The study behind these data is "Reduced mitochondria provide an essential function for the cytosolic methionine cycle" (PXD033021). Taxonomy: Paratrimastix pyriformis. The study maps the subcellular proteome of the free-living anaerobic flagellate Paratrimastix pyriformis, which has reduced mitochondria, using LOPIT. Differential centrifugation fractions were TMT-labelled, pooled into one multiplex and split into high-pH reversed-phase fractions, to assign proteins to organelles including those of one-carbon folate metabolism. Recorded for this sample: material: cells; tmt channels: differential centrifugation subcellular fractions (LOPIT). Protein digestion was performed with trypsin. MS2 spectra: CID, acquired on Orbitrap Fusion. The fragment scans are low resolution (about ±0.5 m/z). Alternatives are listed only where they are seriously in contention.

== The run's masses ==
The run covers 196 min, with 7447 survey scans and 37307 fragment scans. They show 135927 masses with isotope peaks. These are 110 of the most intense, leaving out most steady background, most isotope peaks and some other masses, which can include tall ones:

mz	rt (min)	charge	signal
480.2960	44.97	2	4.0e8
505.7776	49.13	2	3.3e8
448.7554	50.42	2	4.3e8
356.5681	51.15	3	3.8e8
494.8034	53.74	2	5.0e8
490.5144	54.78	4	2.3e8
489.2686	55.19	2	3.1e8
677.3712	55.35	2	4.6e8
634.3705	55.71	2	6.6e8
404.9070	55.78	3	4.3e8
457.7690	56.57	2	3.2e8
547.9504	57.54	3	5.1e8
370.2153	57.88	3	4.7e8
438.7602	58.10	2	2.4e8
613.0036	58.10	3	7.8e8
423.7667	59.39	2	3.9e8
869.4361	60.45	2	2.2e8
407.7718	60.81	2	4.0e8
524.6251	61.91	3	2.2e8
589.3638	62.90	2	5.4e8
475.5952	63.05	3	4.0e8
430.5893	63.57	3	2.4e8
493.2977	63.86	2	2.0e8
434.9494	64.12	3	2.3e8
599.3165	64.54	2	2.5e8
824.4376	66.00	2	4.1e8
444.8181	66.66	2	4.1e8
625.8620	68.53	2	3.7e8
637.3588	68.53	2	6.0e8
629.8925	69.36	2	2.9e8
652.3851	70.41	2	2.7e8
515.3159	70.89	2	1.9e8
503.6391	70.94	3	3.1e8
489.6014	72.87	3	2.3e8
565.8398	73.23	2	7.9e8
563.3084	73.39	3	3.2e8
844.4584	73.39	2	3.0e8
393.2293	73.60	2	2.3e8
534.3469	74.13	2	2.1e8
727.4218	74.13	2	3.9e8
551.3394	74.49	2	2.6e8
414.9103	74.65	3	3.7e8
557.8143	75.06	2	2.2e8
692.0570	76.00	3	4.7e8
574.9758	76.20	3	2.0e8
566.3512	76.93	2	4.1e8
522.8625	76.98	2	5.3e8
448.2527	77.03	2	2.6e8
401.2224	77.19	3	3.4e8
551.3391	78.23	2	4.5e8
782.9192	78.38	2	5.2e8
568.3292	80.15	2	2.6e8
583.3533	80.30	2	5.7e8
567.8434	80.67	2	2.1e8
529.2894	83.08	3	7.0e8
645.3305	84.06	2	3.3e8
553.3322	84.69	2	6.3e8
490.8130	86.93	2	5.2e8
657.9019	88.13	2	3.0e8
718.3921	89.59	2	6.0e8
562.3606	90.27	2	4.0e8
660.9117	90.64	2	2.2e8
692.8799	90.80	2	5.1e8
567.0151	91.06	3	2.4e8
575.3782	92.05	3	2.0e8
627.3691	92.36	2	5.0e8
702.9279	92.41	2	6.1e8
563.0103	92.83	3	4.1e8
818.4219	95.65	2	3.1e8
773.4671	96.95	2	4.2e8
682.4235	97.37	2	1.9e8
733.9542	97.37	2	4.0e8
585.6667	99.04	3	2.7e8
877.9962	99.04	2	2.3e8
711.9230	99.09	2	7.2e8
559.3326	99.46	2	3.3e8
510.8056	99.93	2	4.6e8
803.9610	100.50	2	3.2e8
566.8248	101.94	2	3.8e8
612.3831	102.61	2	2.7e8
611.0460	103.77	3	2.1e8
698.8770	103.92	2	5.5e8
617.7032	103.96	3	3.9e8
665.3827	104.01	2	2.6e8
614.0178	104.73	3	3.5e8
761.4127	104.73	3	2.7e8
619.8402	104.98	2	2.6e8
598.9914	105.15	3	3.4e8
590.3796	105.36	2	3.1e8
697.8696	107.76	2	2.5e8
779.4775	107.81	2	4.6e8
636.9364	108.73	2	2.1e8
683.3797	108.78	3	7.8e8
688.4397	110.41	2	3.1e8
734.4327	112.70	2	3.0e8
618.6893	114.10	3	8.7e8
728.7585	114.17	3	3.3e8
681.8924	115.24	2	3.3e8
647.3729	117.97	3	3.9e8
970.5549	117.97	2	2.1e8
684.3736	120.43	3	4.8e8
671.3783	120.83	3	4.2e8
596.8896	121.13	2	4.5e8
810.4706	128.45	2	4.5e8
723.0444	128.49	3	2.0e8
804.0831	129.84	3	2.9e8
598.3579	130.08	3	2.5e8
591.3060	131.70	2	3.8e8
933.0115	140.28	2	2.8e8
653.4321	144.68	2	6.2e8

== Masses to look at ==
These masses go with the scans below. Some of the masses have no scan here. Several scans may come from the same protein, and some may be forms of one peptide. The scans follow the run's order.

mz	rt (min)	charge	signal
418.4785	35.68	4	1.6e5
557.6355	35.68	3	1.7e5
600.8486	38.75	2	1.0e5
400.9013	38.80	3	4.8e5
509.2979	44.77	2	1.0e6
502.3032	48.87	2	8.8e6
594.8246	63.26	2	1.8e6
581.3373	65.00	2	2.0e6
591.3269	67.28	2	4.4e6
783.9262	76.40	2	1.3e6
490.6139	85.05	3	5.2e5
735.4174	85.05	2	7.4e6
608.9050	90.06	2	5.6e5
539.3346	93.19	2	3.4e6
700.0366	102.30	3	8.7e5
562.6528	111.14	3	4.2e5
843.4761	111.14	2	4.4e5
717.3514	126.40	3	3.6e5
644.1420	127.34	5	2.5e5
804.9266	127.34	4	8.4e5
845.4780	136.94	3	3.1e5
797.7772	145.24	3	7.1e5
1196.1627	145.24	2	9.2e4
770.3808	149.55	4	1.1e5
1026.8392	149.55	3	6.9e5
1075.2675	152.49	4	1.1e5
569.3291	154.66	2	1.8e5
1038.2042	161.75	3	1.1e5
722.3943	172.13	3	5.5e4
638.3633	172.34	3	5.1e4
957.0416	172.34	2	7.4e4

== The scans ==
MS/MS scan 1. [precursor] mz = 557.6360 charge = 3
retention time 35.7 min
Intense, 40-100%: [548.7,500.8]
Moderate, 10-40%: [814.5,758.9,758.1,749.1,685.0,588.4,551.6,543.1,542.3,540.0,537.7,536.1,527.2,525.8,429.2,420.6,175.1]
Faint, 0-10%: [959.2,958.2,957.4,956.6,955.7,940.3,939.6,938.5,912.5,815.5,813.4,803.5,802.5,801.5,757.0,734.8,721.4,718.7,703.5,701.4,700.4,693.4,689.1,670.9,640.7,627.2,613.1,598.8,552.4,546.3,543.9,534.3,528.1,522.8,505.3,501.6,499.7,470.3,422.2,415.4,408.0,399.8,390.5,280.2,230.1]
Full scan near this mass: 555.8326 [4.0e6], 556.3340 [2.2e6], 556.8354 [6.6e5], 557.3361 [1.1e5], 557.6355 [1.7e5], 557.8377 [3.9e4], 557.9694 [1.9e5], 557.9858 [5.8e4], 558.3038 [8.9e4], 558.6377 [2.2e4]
Annotated peaks: 175.1 y1 +R; 588.4 y5; 814.5 y7 +PE; 543.1 y9(2+) +NR; 701.4 b4; 429.2 b5(2+) +R; 542.3 b7(2+) +PE; 685.0 b10(2+) +LTA; 749.1 b11(2+) +Q; 408.0 y7(2+) or y10(3+); 815.5 y7 iso1
First choice: (tmt)-GYHNRPELTAQR (prob. 98%)
Source protein: Linear gramicidin synthase subunit C (PAPYR_2616, A0ABQ8UQN4)

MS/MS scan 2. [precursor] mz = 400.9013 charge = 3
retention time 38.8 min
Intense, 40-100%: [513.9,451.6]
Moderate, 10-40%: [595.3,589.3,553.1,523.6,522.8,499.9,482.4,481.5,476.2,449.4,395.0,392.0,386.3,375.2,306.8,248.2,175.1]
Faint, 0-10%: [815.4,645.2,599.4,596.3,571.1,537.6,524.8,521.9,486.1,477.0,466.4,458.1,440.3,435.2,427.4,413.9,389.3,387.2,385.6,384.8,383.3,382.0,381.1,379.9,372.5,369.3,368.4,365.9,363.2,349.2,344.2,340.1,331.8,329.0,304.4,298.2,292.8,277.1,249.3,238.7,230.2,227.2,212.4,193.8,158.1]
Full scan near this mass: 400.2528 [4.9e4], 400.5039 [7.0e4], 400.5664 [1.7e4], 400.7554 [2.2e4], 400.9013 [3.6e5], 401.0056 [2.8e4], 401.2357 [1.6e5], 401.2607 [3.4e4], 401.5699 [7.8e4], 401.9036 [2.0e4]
Annotated peaks: 175.1 y1 +R; 375.2 y3 +AE; 476.2 y4 +T; 238.7 y4(2+); 589.3 y5 +L; 815.4 y7 +PE; 386.3 b1 +(tmt)-R; 306.8 b3(2+) +PE; 363.2 b4(2+) +L; 413.9 b5(2+) +T; 449.4 b6(2+) +A; 513.9 b7(2+) +E; 158.1 y1-17; 595.3 b3-17; 395.0 p-18(3+); 477.0 y4 iso1; 596.3 b3-17 iso1
First choice: (tmt)-RPELTAER (prob. 99%)
Source protein: Linear gramicidin synthase subunit C (PAPYR_2616, A0ABQ8UQN4)

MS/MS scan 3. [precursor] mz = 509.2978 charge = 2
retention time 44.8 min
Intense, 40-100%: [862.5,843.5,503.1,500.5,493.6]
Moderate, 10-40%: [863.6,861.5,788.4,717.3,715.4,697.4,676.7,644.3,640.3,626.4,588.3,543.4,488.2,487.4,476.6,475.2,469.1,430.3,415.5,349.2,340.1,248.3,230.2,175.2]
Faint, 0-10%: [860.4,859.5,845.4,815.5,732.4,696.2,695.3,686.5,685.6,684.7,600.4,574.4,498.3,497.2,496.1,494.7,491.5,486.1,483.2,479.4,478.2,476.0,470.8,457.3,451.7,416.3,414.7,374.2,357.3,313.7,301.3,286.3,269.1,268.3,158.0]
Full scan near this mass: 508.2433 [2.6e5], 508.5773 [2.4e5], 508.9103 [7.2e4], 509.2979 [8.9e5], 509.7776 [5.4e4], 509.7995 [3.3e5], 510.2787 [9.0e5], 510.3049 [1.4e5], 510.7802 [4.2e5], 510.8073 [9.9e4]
Annotated peaks: 175.2 y1 +R; 374.2 y3 +AQ; 475.2 y4 +T; 588.3 y5 +L; 717.3 y6 +E; 301.3 b1 +(tmt)-A; 430.3 b2 +E; 543.4 b3 +L; 644.3 b4 +T; 715.4 b5 +A; 843.5 b6 +Q; 158.0 y1-17; 457.3 y4-18; 626.4 b4-18; 697.4 b5-18; 815.5 a6; 500.5 p-18(2+)
First choice: (tmt)-AELTAQR (prob. 95%)
Source protein: Linear gramicidin synthase subunit C (PAPYR_2616, A0ABQ8UQN4)

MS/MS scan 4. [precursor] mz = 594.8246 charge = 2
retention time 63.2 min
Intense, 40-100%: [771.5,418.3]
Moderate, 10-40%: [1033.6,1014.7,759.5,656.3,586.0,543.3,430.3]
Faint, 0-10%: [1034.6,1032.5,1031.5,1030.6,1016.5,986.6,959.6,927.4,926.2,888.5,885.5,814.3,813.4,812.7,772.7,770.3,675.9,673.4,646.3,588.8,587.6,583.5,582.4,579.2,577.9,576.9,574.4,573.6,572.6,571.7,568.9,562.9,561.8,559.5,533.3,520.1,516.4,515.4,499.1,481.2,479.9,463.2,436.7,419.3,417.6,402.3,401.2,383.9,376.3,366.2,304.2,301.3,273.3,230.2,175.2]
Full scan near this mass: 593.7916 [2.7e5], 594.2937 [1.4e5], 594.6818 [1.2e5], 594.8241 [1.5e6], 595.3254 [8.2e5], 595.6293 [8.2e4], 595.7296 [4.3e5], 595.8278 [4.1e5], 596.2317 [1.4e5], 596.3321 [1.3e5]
Annotated peaks: 175.2 y1 +R; 304.2 y2 +E; 418.3 y3 +N; 533.3 y4 +D; 646.3 y5 +I; 759.5 y6 +L; 888.5 y7 +E; 301.3 b1 +(tmt)-A; 430.3 b2 +E; 543.3 b3 +L; 656.3 b4 +I; 771.5 b5 +D; 885.5 b6 +N; 1014.7 b7 +E; 401.2 y3-17; 273.3 a1; 986.6 a7; 586.0 p-18(2+); 419.3 y3 iso1
First choice: (tmt)-AELIDNER (prob. 99%)
Source protein: Linear gramicidin synthase subunit C (PAPYR_2616, A0ABQ8UQN4)

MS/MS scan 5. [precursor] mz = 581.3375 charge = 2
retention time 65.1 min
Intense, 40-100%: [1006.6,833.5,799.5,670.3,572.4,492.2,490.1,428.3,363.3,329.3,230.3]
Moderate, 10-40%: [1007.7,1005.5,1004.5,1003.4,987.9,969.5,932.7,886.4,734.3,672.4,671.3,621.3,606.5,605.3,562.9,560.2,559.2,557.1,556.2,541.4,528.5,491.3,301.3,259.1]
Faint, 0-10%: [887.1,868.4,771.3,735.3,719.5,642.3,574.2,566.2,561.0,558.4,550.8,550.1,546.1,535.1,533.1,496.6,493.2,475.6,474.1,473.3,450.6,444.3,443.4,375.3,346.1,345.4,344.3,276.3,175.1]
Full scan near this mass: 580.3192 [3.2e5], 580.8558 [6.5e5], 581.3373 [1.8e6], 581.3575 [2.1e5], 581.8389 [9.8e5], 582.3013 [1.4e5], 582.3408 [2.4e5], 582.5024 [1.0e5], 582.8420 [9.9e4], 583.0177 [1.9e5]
Annotated peaks: 175.1 y1 +R; 276.3 y2 +T; 363.3 y3 +S; 492.2 y4 +E; 621.3 y5 +E; 734.3 y6 +L; 833.5 y7 +V; 329.3 b1 +(tmt)-V; 428.3 b2 +V; 541.4 b3 +L; 670.3 b4 +E; 799.5 b5 +E; 886.4 b6 +S; 259.1 y2-17; 346.1 y3-17; 868.4 b6-18; 969.5 b7-18; 301.3 a1; 572.4 p-18(2+); 493.2 y4 iso1; 671.3 b4 iso1; 735.3 y6 iso1
First choice: (tmt)-VVLEESTR (prob. 99%)
Source protein: Linear gramicidin synthase subunit C (PAPYR_2616, A0ABQ8UQN4)

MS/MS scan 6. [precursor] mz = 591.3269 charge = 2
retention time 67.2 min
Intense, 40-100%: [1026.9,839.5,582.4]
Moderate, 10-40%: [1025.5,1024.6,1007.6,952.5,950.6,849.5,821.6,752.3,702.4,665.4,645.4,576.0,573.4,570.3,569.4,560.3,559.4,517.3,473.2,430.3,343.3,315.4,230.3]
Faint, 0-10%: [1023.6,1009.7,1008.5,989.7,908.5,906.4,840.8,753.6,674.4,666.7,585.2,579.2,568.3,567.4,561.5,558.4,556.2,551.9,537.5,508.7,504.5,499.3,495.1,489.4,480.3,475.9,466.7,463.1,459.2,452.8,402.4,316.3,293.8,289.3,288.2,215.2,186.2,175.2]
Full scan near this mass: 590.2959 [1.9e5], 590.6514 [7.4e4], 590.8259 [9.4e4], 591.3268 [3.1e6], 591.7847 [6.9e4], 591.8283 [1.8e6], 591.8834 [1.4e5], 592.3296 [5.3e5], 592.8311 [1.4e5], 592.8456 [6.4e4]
Annotated peaks: 175.2 y1 +R; 480.3 y4 +FTG; 665.4 y7 +AGG; 752.3 y8 +S; 839.5 y9 +S; 343.3 b1 +(tmt)-L; 430.3 b2 +S; 517.3 b3 +S; 645.4 b5 +AG; 702.4 b6 +G; 849.5 b7 +F; 950.6 b8 +T; 1007.6 b9 +G; 215.2 y2-17; 499.3 b3-18; 989.7 b9-18; 315.4 a1; 402.4 a2; 489.4 a3; 674.4 a6; 582.4 p-18(2+); 1008.5 b9 iso1
First choice: (tmt)-LSSAGGFTGR (prob. 99%)
Source protein: Linear gramicidin synthase subunit C (PAPYR_2616, A0ABQ8UQN4)

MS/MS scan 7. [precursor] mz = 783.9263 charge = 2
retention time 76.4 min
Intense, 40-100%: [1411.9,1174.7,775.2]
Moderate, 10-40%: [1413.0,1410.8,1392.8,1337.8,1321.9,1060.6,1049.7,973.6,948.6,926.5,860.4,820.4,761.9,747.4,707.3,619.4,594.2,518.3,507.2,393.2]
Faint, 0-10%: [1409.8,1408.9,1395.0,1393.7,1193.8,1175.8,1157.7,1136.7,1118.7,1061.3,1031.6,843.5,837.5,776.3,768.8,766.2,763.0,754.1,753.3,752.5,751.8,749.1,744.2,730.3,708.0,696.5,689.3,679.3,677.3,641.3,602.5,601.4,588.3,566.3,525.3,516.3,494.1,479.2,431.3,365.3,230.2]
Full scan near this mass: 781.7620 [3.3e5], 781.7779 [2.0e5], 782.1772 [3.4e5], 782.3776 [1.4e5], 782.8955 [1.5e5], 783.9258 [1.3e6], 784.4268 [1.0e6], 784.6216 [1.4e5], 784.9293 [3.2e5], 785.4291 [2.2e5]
Annotated peaks: 431.3 y4; 518.3 y5 +S; 619.4 y6 +T; 747.4 y7 +Q; 860.4 y8 +L; 973.6 y9 +L; 1060.6 y10 +S; 1174.7 y11 +N; 393.2 b1 +(tmt)-Y; 507.2 b2 +N; 594.2 b3 +S; 707.3 b4 +L; 820.4 b5 +L; 948.6 b6 +Q; 1049.7 b7 +T; 1136.7 b8 +S; 1193.8 b9 +G; 1321.9 b10 +Q; 1392.8 b11 +A; 601.4 y6-18; 730.3 y7-17; 843.5 y8-17; 1157.7 y11-17; 689.3 b4-18; 1031.6 b7-18; 1118.7 b8-18; 365.3 a1; 479.2 a2; 566.3 a3; 679.3 a4; 775.2 p-18(2+); 1393.7 b11 iso1
First choice: (tmt)-YNSLLQTSGQAR (prob. 99%)
Source protein: Linear gramicidin synthase subunit C (PAPYR_2616, A0ABQ8UQN4)

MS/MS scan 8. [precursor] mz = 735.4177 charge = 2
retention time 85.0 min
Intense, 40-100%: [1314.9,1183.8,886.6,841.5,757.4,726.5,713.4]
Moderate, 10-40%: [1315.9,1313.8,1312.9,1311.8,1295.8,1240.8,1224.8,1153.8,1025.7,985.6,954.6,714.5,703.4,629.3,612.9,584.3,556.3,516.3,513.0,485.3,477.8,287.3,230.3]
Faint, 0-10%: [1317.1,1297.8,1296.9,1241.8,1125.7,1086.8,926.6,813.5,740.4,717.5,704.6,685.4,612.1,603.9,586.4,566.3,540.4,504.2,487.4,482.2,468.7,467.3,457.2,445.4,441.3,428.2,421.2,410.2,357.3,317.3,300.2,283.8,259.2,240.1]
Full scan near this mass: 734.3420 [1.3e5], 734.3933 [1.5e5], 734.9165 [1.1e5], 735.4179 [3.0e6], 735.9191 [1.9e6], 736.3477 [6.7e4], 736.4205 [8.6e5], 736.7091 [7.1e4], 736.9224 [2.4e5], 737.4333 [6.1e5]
Annotated peaks: 317.3 y3 +AAR; 445.4 y4 +Q; 516.3 y5 +A; 629.3 y6 +L; 757.4 y7 +Q; 886.6 y8 +E; 985.6 y9 +V; 1183.8 y11 +PT; 287.3 b1 +(tmt)-G; 485.3 b3 +PT; 584.3 b4 +V; 713.4 b5 +E; 841.5 b6 +Q; 954.6 b7 +L; 1025.7 b8 +A; 1153.8 b9 +Q; 1224.8 b10 +A; 1295.8 b11 +A; 300.2 y3-17; 428.2 y4-17; 740.4 y7-17; 467.3 b3-18; 566.3 b4-18; 259.2 a1; 457.2 a3; 556.3 a4; 813.5 a6; 926.6 a7; 1125.7 a9; 726.5 p-18(2+); 714.5 b5 iso1; 1296.9 b11 iso1
First choice: (tmt)-GPTVEQLAQAAR (prob. 99%)
Source protein: Linear gramicidin synthase subunit C (PAPYR_2616, A0ABQ8UQN4)

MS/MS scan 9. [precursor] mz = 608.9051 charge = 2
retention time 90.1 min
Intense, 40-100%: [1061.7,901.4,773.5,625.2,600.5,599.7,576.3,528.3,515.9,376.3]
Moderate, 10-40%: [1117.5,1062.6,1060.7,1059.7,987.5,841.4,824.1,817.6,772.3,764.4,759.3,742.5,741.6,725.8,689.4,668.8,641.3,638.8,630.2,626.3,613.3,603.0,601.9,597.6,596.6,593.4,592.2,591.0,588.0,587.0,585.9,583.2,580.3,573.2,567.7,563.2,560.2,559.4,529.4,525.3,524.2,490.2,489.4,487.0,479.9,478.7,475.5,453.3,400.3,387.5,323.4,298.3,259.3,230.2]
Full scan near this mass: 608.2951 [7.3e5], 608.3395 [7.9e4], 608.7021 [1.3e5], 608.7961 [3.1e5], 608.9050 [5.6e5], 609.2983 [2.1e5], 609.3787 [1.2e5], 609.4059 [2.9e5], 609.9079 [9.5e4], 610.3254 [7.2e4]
Annotated peaks: 376.3 y1 +K(tmt); 576.3 y3 +TV; 689.4 y4 +L; 817.6 y5 +Q; 400.3 b2 +(tmt)-GL; 528.3 b3 +Q; 641.3 b4 +L; 742.5 b5 +T; 841.4 b6 +V; 559.4 y3-17; 259.3 a1; 599.7 p-18(2+); 529.4 b3 iso1
First choice: (tmt)-GLQLTVK(tmt) (prob. 70%)
Source protein: a variant or close relative of Linear gramicidin synthase subunit C (PAPYR_2616, A0ABQ8UQN4), if the peptide is right

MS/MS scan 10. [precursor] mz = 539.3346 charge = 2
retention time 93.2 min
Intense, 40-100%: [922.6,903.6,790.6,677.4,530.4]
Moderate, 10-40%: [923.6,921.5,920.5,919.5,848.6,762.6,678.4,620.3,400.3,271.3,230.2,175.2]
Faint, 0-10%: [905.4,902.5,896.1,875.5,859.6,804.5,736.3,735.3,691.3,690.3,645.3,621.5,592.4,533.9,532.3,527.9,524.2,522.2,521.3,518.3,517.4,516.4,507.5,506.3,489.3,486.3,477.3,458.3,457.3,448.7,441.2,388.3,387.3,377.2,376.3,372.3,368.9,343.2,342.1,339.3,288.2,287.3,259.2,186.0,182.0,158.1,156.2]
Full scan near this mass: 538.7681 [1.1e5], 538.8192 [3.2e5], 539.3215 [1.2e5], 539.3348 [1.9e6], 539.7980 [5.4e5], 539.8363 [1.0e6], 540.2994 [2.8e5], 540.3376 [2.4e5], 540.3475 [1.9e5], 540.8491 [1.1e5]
Annotated peaks: 175.2 y1 +R; 288.2 y2 +L; 678.4 y6; 287.3 b1 +(tmt)-G; 400.3 b2 +L; 457.3 b3 +G; 620.3 b4 +Y; 677.4 b5 +G; 790.6 b6 +I; 903.6 b7 +L; 158.1 y1-17; 271.3 y2-17; 441.2 y4-17; 259.2 a1; 372.3 a2; 592.4 a4; 762.6 a6; 530.4 p-18(2+)
First choice: (tmt)-GLGYGILR (prob. 50%); (tmt)-GLGYGLLR (prob. 50%)
Source protein: Linear gramicidin synthase subunit C (PAPYR_2616, A0ABQ8UQN4)

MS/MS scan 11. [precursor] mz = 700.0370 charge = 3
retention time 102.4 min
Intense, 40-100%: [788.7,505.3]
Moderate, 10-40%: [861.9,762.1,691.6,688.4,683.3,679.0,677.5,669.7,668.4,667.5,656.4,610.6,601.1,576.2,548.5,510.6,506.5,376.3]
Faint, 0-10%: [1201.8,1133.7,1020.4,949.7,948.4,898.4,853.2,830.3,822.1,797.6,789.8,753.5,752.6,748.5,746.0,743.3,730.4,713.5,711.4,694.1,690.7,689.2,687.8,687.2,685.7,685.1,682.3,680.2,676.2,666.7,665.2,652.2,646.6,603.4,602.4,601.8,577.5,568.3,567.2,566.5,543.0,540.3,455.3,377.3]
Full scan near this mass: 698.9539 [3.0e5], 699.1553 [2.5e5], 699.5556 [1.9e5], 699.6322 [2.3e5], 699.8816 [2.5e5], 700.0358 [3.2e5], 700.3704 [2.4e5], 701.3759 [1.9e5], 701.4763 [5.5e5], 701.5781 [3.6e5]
Annotated peaks: 376.3 y1 +K(tmt); 505.3 y2 +E; 677.5 y4 +TA; 748.5 y5 +A; 540.3 y8(2+) +LSM; 510.6 b8(2+); 610.6 b10(2+) +LS; 711.4 b12(2+) +MA; 762.1 b13(2+) +T; 861.9 b15(2+) +AE; 730.4 y5-18; 788.7 b14-18(2+); 576.2 y3 or y9(2+); 377.3 y1 iso1
First choice: (tmt)-TLTC(cam)GGEALSMATAEK(tmt) (prob. 98%)
Source protein: Linear gramicidin synthase subunit C (PAPYR_2616, A0ABQ8UQN4)

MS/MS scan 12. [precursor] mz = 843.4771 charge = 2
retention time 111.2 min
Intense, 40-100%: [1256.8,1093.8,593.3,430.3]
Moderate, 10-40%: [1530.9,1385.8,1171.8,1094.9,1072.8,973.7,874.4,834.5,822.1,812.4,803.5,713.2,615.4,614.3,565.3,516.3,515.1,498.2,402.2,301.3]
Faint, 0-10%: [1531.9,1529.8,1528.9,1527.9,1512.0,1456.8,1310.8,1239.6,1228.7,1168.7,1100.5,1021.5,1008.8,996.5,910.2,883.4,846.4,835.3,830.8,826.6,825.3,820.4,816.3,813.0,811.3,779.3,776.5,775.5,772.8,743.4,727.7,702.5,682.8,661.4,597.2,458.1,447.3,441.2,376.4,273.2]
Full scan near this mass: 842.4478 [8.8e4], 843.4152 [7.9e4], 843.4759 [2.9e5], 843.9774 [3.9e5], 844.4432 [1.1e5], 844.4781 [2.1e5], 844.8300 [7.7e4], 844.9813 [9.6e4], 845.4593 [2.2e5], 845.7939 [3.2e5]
Annotated peaks: 458.1 y4; 515.1 y5 +G; 614.3 y6 +V; 713.2 y7 +V; 812.4 y8 +V; 883.4 y9 +A; 996.5 y10 +L; 1093.8 y11 +P; 1256.8 y12 +Y; 1385.8 y13 +E; 301.3 b1 +(tmt)-A; 430.3 b2 +E; 593.3 b3 +Y; 803.5 b5 +PL; 874.4 b6 +A; 973.7 b7 +V; 1072.8 b8 +V; 1171.8 b9 +V; 1228.7 b10 +G; 1512.0 b13 +PGE; 441.2 y4-17; 498.2 y5-17; 597.2 y6-17; 1239.6 y12-17; 273.2 a1; 402.2 a2; 565.3 a3; 775.5 a5; 846.4 a6; 834.5 p-18(2+); 1094.9 y11 iso1
First choice: (tmt)-AEYPLAVVVGPGER (prob. 99%)
Source protein: Linear gramicidin synthase subunit C (PAPYR_2616, A0ABQ8UQN4)

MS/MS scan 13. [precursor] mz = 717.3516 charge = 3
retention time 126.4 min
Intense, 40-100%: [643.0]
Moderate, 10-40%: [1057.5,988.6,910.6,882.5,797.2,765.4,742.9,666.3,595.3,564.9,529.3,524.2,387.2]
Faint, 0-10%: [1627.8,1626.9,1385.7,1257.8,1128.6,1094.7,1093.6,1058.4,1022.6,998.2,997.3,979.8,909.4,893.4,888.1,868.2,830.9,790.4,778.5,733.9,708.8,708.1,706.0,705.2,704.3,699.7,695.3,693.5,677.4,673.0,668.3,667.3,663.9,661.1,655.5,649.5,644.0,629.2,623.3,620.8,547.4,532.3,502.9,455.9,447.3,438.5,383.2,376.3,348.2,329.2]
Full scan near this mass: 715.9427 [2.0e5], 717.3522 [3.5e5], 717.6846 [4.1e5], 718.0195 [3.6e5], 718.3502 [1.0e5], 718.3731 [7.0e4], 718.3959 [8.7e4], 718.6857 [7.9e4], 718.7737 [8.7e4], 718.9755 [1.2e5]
Annotated peaks: 387.2 y3 +PDR; 524.2 y4 +H; 595.3 y5 +A; 666.3 y6 +A; 765.4 y7 +V; 383.2 y7(2+); 893.4 y8 +Q; 447.3 y8(2+); 1022.6 y9 +E; 1093.6 y10 +A; 547.4 y10(2+); 677.4 y12(2+) +LF; 668.3 b3 +(tmt)-C(cam)FM; 797.2 b4 +E; 910.6 b5 +L; 1057.5 b6 +F; 529.3 b6(2+); 1128.6 b7 +A; 564.9 b7(2+); 1385.7 b9 +EQ; 693.5 b9(2+); 742.9 b10(2+) +V; 778.5 b11(2+) +A; 1626.9 b12 +A; 988.6 b15(2+) +HPD; 882.5 b13(2+) or a5; 667.3 y6 iso1; 1058.4 b6 iso1; 1094.7 y10 iso1; 1627.8 b12 iso1
First choice: (tmt)-C(cam)FMELFAEQVAAHPDR (prob. 99%)
Source protein: Linear gramicidin synthase subunit C (PAPYR_2616, A0ABQ8UQN4)

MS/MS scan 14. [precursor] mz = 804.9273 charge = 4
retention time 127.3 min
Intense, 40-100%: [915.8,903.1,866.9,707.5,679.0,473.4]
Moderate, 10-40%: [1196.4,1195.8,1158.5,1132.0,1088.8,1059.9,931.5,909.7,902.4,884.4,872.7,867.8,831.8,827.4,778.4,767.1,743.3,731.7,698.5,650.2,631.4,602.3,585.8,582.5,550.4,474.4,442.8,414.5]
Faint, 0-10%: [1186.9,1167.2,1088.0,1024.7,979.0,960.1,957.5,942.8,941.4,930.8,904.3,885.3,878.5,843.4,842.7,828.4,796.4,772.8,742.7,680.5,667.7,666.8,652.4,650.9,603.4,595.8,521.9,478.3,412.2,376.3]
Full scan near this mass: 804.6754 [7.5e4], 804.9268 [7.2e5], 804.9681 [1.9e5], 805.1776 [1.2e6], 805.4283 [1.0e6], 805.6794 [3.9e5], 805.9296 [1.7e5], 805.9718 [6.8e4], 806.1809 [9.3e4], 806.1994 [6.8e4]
Annotated peaks: 376.3 y1 +K(tmt); 473.4 y2 +P; 602.3 y3 +E; 827.4 y6 +PGA; 884.4 y7 +G; 442.8 y7(2+); 478.3 y8(2+) +A; 521.9 y9(2+) +S; 550.4 y10(2+) +G; 585.8 y11(2+) +A; 679.0 y13(2+) +GE; 707.5 y14(2+) +G; 743.3 y15(2+) +A; 778.4 y16(2+) +A; 878.5 y18(2+) +AE; 582.5 b4; 831.8 b15(2+); 866.9 b16(2+) +A; 902.4 b17(2+) +A; 1059.9 b21(2+); 1088.0 b22(2+) +G; 1132.0 b23(2+) +S; 1167.2 b24(2+) +A; 1195.8 b25(2+) +G; 414.5 b2 or y6(2+); 474.4 y2 iso1; 603.4 y3 iso1; 828.4 y6 iso1; 885.3 y7 iso1
First choice: (tmt)-ALPAPPTLAEAAEAEAAGGEAGSAGPGAEPK(tmt) (prob. 99%)
Source protein: Linear gramicidin synthase subunit C (PAPYR_2616, A0ABQ8UQN4)

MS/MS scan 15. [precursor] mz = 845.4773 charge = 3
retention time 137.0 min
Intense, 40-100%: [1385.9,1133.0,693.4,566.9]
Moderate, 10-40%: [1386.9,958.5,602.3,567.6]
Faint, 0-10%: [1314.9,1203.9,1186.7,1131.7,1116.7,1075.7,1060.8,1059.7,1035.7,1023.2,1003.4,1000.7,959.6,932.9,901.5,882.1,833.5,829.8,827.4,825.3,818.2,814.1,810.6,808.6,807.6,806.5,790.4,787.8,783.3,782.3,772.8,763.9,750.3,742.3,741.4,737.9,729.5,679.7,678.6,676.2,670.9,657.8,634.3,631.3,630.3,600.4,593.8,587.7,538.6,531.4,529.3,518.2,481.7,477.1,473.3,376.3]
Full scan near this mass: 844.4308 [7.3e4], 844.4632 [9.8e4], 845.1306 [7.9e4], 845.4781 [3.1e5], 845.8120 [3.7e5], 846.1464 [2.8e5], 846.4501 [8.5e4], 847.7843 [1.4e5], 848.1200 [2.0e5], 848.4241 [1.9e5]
Annotated peaks: 529.3 y4; 600.4 y5 +A; 901.5 y8 +ETA; 806.5 b5; 1075.7 b8 +GVL; 882.1 b15(2+); 1116.7 b20(2+); 679.7 b11-17(2+); 693.4 y20-18(3+) or y20-17(3+); 807.6 b5 iso1
First choice: (tmt)-LPHNN(deam)GVLVSLTSAETAALLQR (prob. 75%); (tmt)-LPHN(deam)NGVLVSLTSAETAALLQR (prob. 10%)
Source protein: Linear gramicidin synthase subunit C (PAPYR_2616, A0ABQ8UQN4)

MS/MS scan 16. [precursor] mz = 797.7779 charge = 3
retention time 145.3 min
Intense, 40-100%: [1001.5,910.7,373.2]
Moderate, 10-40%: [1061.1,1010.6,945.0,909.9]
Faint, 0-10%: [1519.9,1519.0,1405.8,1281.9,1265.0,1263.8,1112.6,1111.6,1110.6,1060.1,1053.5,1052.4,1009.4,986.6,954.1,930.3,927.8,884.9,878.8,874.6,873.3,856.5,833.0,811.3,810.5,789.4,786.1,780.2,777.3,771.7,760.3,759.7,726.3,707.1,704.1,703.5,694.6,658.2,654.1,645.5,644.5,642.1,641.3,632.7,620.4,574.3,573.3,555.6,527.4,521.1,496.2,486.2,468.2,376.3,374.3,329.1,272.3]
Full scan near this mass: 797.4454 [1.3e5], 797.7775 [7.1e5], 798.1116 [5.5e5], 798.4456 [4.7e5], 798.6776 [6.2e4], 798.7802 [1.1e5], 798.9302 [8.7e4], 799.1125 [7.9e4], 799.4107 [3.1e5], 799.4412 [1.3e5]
Annotated peaks: 272.3 y2 +PR; 373.2 y3 +T; 573.3 y5 +SL; 644.5 y6 +A; 986.6 y9 +ITQ; 1281.9 y12 +PVV; 1110.6 b8; 1405.8 b11 +PVV; 703.5 b11(2+); 1519.0 b12 +I; 810.5 b13(2+) +T; 874.6 b14(2+) +Q; 909.9 b15(2+) +A; 1061.1 b18(2+) +SLT; 856.5 y8-17; 1263.8 y12-18; 1001.5 b17-18(2+); 374.3 y3 iso1; 574.3 y5 iso1; 645.5 y6 iso1; 1265.0 y12-18 iso1; 1519.9 b12 iso1
First choice: (tmt)-FMLTDTATPVVITQASLTPR (prob. 90%)
Source protein: Linear gramicidin synthase subunit C (PAPYR_2616, A0ABQ8UQN4)

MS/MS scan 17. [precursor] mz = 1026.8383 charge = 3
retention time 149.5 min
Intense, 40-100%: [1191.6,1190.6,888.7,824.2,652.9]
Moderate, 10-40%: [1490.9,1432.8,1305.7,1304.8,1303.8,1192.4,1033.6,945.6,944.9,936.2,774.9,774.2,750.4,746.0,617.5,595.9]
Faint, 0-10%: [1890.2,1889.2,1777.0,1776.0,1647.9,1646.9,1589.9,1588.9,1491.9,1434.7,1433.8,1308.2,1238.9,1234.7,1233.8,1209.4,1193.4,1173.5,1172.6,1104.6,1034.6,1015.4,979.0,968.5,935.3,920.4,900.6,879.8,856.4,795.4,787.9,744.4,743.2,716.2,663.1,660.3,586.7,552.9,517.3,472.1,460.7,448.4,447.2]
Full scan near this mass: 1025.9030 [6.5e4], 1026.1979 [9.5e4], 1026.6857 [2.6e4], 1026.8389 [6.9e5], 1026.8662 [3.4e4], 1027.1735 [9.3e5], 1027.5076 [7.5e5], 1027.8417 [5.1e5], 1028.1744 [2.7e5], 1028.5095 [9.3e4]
Annotated peaks: 447.2 y5; 750.4 y8 +SSE; 1190.6 y13; 595.9 y13(2+); 1303.8 y14 +L; 1432.8 y15 +E; 1588.9 y17 +GV; 1033.6 b7; 1104.6 b8 +A; 552.9 b8(2+); 1233.8 b9 +E; 617.5 b9(2+); 1304.8 b10 +A; 1490.9 b11 +W; 746.0 b11(2+); 1646.9 b13 +GV; 824.2 b13(2+); 1776.0 b14 +E; 888.7 b14(2+); 944.9 b15(2+) +L; 1172.6 y13-18; 979.0 y20-18(2+); 936.2 b15-18(2+); 1034.6 b7 iso1; 1173.5 y13-18 iso1; 1191.6 y13 iso1; 1305.7 b10 iso1; 1433.8 y15 iso1; 1491.9 b11 iso1; 1589.9 y17 iso1; 1647.9 b13 iso1; 1777.0 b14 iso1
First choice: (tmt)-FAPDPYIAEAWGVELPASGQSSETGGGR (prob. 99%)
Source protein: Linear gramicidin synthase subunit C (PAPYR_2616, A0ABQ8UQN4)

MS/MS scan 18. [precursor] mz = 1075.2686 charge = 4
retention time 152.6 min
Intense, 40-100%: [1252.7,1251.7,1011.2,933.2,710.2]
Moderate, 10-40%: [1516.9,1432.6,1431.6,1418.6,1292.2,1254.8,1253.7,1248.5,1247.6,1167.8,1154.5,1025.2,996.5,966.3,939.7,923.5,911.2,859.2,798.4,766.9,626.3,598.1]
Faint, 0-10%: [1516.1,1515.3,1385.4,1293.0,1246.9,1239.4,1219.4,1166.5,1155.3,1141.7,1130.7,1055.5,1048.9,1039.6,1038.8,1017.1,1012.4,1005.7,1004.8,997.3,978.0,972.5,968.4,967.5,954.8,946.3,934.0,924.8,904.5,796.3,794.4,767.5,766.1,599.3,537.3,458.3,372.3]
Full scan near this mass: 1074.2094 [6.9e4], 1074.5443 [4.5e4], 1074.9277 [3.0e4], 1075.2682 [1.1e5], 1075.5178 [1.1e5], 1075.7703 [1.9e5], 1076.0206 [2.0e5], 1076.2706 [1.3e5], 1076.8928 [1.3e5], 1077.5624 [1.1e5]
Annotated peaks: 458.3 y4; 798.4 y7 +PGW; 966.3 y9 +PA; 1154.5 y11 +ST; 1251.7 y12 +P; 626.3 y12(2+); 372.3 b2 +(tmt)-AA; 598.1 b4 +PE; 923.5 b7 +PEV; 1141.7 b9 +AF; 1418.6 b11 +NY; 1246.9 b21(2+); 1515.3 b27-18(2+); 796.3 a6; 1431.6 b25(2+) or y28-18(2+); 967.5 y9 iso1; 1155.3 y11 iso1; 1252.7 y12 iso1
First choice: (tmt)-AAPEPEVAFNYLGQFQGDEEAPEAASVPSTPAPGWAPDR (prob. 90%)
Source protein: Linear gramicidin synthase subunit C (PAPYR_2616, A0ABQ8UQN4)

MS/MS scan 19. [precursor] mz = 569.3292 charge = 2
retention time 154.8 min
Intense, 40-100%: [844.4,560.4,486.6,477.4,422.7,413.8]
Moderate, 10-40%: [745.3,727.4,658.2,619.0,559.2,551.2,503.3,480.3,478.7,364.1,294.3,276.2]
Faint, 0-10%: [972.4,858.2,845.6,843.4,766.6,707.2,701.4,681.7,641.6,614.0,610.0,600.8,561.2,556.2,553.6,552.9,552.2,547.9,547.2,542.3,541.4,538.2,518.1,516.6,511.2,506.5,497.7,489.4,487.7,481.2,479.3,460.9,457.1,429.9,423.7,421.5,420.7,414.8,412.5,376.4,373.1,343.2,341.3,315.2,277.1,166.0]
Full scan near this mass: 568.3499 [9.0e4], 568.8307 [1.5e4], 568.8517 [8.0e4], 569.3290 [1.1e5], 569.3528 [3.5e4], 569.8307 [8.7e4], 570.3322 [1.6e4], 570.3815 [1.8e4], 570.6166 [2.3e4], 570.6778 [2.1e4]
Annotated peaks: 166.0 y1 +F; 294.3 y2 +Q; 480.3 y4 +SV; 511.2 b3 +(tmt)-APL; 658.2 b4 +F; 745.3 b5 +S; 844.4 b6 +V; 972.4 b7 +Q; 727.4 b5-18; 560.4 p-18(2+); 481.2 y4 iso1; 845.6 b6 iso1
First choice: (tmt)-APLFSVQF (prob. 98%)
Source protein: Linear gramicidin synthase subunit C (PAPYR_2616, A0ABQ8UQN4)

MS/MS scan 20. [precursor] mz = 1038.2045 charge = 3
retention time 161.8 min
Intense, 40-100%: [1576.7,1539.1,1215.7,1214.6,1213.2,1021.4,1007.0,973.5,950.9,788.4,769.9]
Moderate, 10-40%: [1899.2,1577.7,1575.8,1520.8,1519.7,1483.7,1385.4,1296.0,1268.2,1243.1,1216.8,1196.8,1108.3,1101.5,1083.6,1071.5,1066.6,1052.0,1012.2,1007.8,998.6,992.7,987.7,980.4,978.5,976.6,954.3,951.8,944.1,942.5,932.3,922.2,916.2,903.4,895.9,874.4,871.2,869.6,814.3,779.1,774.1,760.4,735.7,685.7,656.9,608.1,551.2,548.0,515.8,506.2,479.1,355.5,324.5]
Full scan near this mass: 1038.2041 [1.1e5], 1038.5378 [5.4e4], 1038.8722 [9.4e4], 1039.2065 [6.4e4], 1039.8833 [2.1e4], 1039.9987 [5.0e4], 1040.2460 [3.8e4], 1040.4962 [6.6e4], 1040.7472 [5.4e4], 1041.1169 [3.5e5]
Annotated peaks: 506.2 y4; 978.5 y8; 1575.8 y14; 788.4 y14(2+); 874.4 b7; 973.5 b8 +V; 515.8 b9(2+) +G; 1101.5 b10 +A; 1214.6 b11 +L; 769.9 b14(2+) +PLL; 1083.6 b10-18
First choice: (tmt)-AAGWASTVGALPLLGPQDVTELTEGC(cam)NR (prob. 90%)
Source protein: Linear gramicidin synthase subunit C (PAPYR_2616, A0ABQ8UQN4)

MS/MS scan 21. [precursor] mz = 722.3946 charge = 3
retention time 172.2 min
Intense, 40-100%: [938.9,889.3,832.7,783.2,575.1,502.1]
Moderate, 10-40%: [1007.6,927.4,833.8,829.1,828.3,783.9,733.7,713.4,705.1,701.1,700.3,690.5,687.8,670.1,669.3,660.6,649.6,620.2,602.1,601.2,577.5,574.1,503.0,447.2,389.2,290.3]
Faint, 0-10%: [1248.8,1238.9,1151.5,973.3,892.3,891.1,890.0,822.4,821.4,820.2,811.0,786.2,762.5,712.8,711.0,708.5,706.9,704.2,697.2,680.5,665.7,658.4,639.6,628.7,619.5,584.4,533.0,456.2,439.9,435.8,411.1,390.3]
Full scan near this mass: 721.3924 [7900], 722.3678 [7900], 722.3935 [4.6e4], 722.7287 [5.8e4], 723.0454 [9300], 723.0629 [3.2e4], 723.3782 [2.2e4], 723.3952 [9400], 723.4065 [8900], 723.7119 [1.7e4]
Annotated peaks: 290.3 y2 +DR; 389.2 y3 +V; 502.1 y4 +L; 601.2 y5 +V; 700.3 y6 +V; 828.3 y7 +Q; 927.4 y8 +V; 577.5 b3 +(tmt)-LAY; 708.5 b4 +M; 1007.6 b7 +LAD; 620.2 b9(2+) +C(cam)A; 669.3 b10(2+) +V; 733.7 b11(2+) +Q; 783.2 b12(2+) +V; 832.7 b13(2+) +V; 889.3 b14(2+) +L; 938.9 b15(2+) +V; 660.6 b10-18(2+); 390.3 y3 iso1; 503.0 y4 iso1; 602.1 y5 iso1
First choice: (tmt)-LAYMLADC(cam)AVQVVLVDR (prob. 99%)
Source protein: Linear gramicidin synthase subunit C (PAPYR_2616, A0ABQ8UQN4)

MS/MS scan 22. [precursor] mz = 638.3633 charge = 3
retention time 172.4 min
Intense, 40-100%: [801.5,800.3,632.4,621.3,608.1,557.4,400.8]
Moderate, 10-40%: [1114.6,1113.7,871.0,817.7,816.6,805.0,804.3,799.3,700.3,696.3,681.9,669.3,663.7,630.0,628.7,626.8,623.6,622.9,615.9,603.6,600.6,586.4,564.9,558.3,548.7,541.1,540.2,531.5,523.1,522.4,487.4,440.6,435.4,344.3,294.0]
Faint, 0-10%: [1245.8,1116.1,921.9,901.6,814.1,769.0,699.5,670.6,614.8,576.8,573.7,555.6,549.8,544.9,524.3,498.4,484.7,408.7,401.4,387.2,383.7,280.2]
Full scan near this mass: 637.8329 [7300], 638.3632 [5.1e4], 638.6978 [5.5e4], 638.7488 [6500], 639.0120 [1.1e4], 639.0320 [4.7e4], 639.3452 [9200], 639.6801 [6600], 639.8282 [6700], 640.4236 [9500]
Annotated peaks: 435.4 y3 +FLR; 522.4 y4 +S; 669.3 y5 +F; 816.6 y6 +F; 408.7 y6(2+); 1113.7 y9 +PSL; 557.4 y9(2+); 608.1 y10(2+) +T; 487.4 b2 +(tmt)-EQ; 586.4 b3 +V; 699.5 b4 +L; 800.3 b5 +T; 400.8 b5(2+); 622.9 b9(2+); 696.3 b10(2+) +F; 632.4 p-18(3+); 817.7 y6 iso1
First choice: (tmt)-EQVLTPSLFFSFLR (prob. 99%)
Source protein: Linear gramicidin synthase subunit C (PAPYR_2616, A0ABQ8UQN4)

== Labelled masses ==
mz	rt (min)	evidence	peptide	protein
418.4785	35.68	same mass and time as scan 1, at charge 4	(tmt)-GYHNRPELTAQR	Linear gramicidin synthase subunit C (A0ABQ8UQN4)
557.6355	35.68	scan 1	(tmt)-GYHNRPELTAQR	Linear gramicidin synthase subunit C (A0ABQ8UQN4)
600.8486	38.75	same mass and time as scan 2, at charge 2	(tmt)-RPELTAER	Linear gramicidin synthase subunit C (A0ABQ8UQN4)
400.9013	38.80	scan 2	(tmt)-RPELTAER	Linear gramicidin synthase subunit C (A0ABQ8UQN4)
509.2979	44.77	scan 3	(tmt)-AELTAQR	Linear gramicidin synthase subunit C (A0ABQ8UQN4)
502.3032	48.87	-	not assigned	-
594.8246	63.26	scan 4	(tmt)-AELIDNER	Linear gramicidin synthase subunit C (A0ABQ8UQN4)
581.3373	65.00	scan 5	(tmt)-VVLEESTR	Linear gramicidin synthase subunit C (A0ABQ8UQN4)
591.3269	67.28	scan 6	(tmt)-LSSAGGFTGR	Linear gramicidin synthase subunit C (A0ABQ8UQN4)
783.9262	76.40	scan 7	(tmt)-YNSLLQTSGQAR	Linear gramicidin synthase subunit C (A0ABQ8UQN4)
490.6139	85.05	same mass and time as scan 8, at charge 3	(tmt)-GPTVEQLAQAAR	Linear gramicidin synthase subunit C (A0ABQ8UQN4)
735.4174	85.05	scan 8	(tmt)-GPTVEQLAQAAR	Linear gramicidin synthase subunit C (A0ABQ8UQN4)
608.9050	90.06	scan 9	(tmt)-GLQLTVK(tmt) (uncertain)	a variant or close relative of Linear gramicidin synthase subunit C (A0ABQ8UQN4), if the peptide is right
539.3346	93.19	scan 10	(tmt)-GLGYGILR (I or L uncertain)	Linear gramicidin synthase subunit C (A0ABQ8UQN4)
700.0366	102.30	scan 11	(tmt)-TLTC(cam)GGEALSMATAEK(tmt)	Linear gramicidin synthase subunit C (A0ABQ8UQN4)
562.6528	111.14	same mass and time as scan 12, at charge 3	(tmt)-AEYPLAVVVGPGER	Linear gramicidin synthase subunit C (A0ABQ8UQN4)
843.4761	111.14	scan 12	(tmt)-AEYPLAVVVGPGER	Linear gramicidin synthase subunit C (A0ABQ8UQN4)
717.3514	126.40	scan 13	(tmt)-C(cam)FMELFAEQVAAHPDR	Linear gramicidin synthase subunit C (A0ABQ8UQN4)
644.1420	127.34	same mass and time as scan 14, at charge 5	(tmt)-ALPAPPTLAEAAEAEAAGGEAGSAGPGAEPK(tmt)	Linear gramicidin synthase subunit C (A0ABQ8UQN4)
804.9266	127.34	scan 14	(tmt)-ALPAPPTLAEAAEAEAAGGEAGSAGPGAEPK(tmt)	Linear gramicidin synthase subunit C (A0ABQ8UQN4)
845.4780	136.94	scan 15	(tmt)-LPHNN(deam)GVLVSLTSAETAALLQR (site uncertain)	Linear gramicidin synthase subunit C (A0ABQ8UQN4)
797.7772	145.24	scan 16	(tmt)-FMLTDTATPVVITQASLTPR	Linear gramicidin synthase subunit C (A0ABQ8UQN4)
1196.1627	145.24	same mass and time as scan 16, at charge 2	(tmt)-FMLTDTATPVVITQASLTPR	Linear gramicidin synthase subunit C (A0ABQ8UQN4)
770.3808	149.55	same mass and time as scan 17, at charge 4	(tmt)-FAPDPYIAEAWGVELPASGQSSETGGGR	Linear gramicidin synthase subunit C (A0ABQ8UQN4)
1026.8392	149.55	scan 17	(tmt)-FAPDPYIAEAWGVELPASGQSSETGGGR	Linear gramicidin synthase subunit C (A0ABQ8UQN4)
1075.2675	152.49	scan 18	(tmt)-AAPEPEVAFNYLGQFQGDEEAPEAASVPSTPAPGWAPDR	Linear gramicidin synthase subunit C (A0ABQ8UQN4)
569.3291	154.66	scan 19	(tmt)-APLFSVQF	Linear gramicidin synthase subunit C (A0ABQ8UQN4)
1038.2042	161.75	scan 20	(tmt)-AAGWASTVGALPLLGPQDVTELTEGC(cam)NR	Linear gramicidin synthase subunit C (A0ABQ8UQN4)
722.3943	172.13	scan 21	(tmt)-LAYMLADC(cam)AVQVVLVDR	Linear gramicidin synthase subunit C (A0ABQ8UQN4)
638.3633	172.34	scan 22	(tmt)-EQVLTPSLFFSFLR	Linear gramicidin synthase subunit C (A0ABQ8UQN4)
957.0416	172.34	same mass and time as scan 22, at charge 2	(tmt)-EQVLTPSLFFSFLR	Linear gramicidin synthase subunit C (A0ABQ8UQN4)

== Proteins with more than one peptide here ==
- Scans 1, 2, 3, 4, 5, 6, 7, 8, 10, 11, 12, 13, 14, 15, 16, 17, 18, 19, 20, 21 and 22: 21 peptides of Linear gramicidin synthase subunit C (PAPYR_2616, A0ABQ8UQN4). These scans cover residues 383-394, 584-591, 626-653, 1249-1279, 1622-1631, 1784-1799, 2122-2133, 2553-2560, 4239-4252, 4374-4413, 5351-5358, 5845-5864, 6635-6651, 6931-6938, 8283-8304, 8493-8531, 9055-9068, 9543-9549, 10992-11007 and 11814-11821 of its 11905 residues. Scan 9 may belong here too.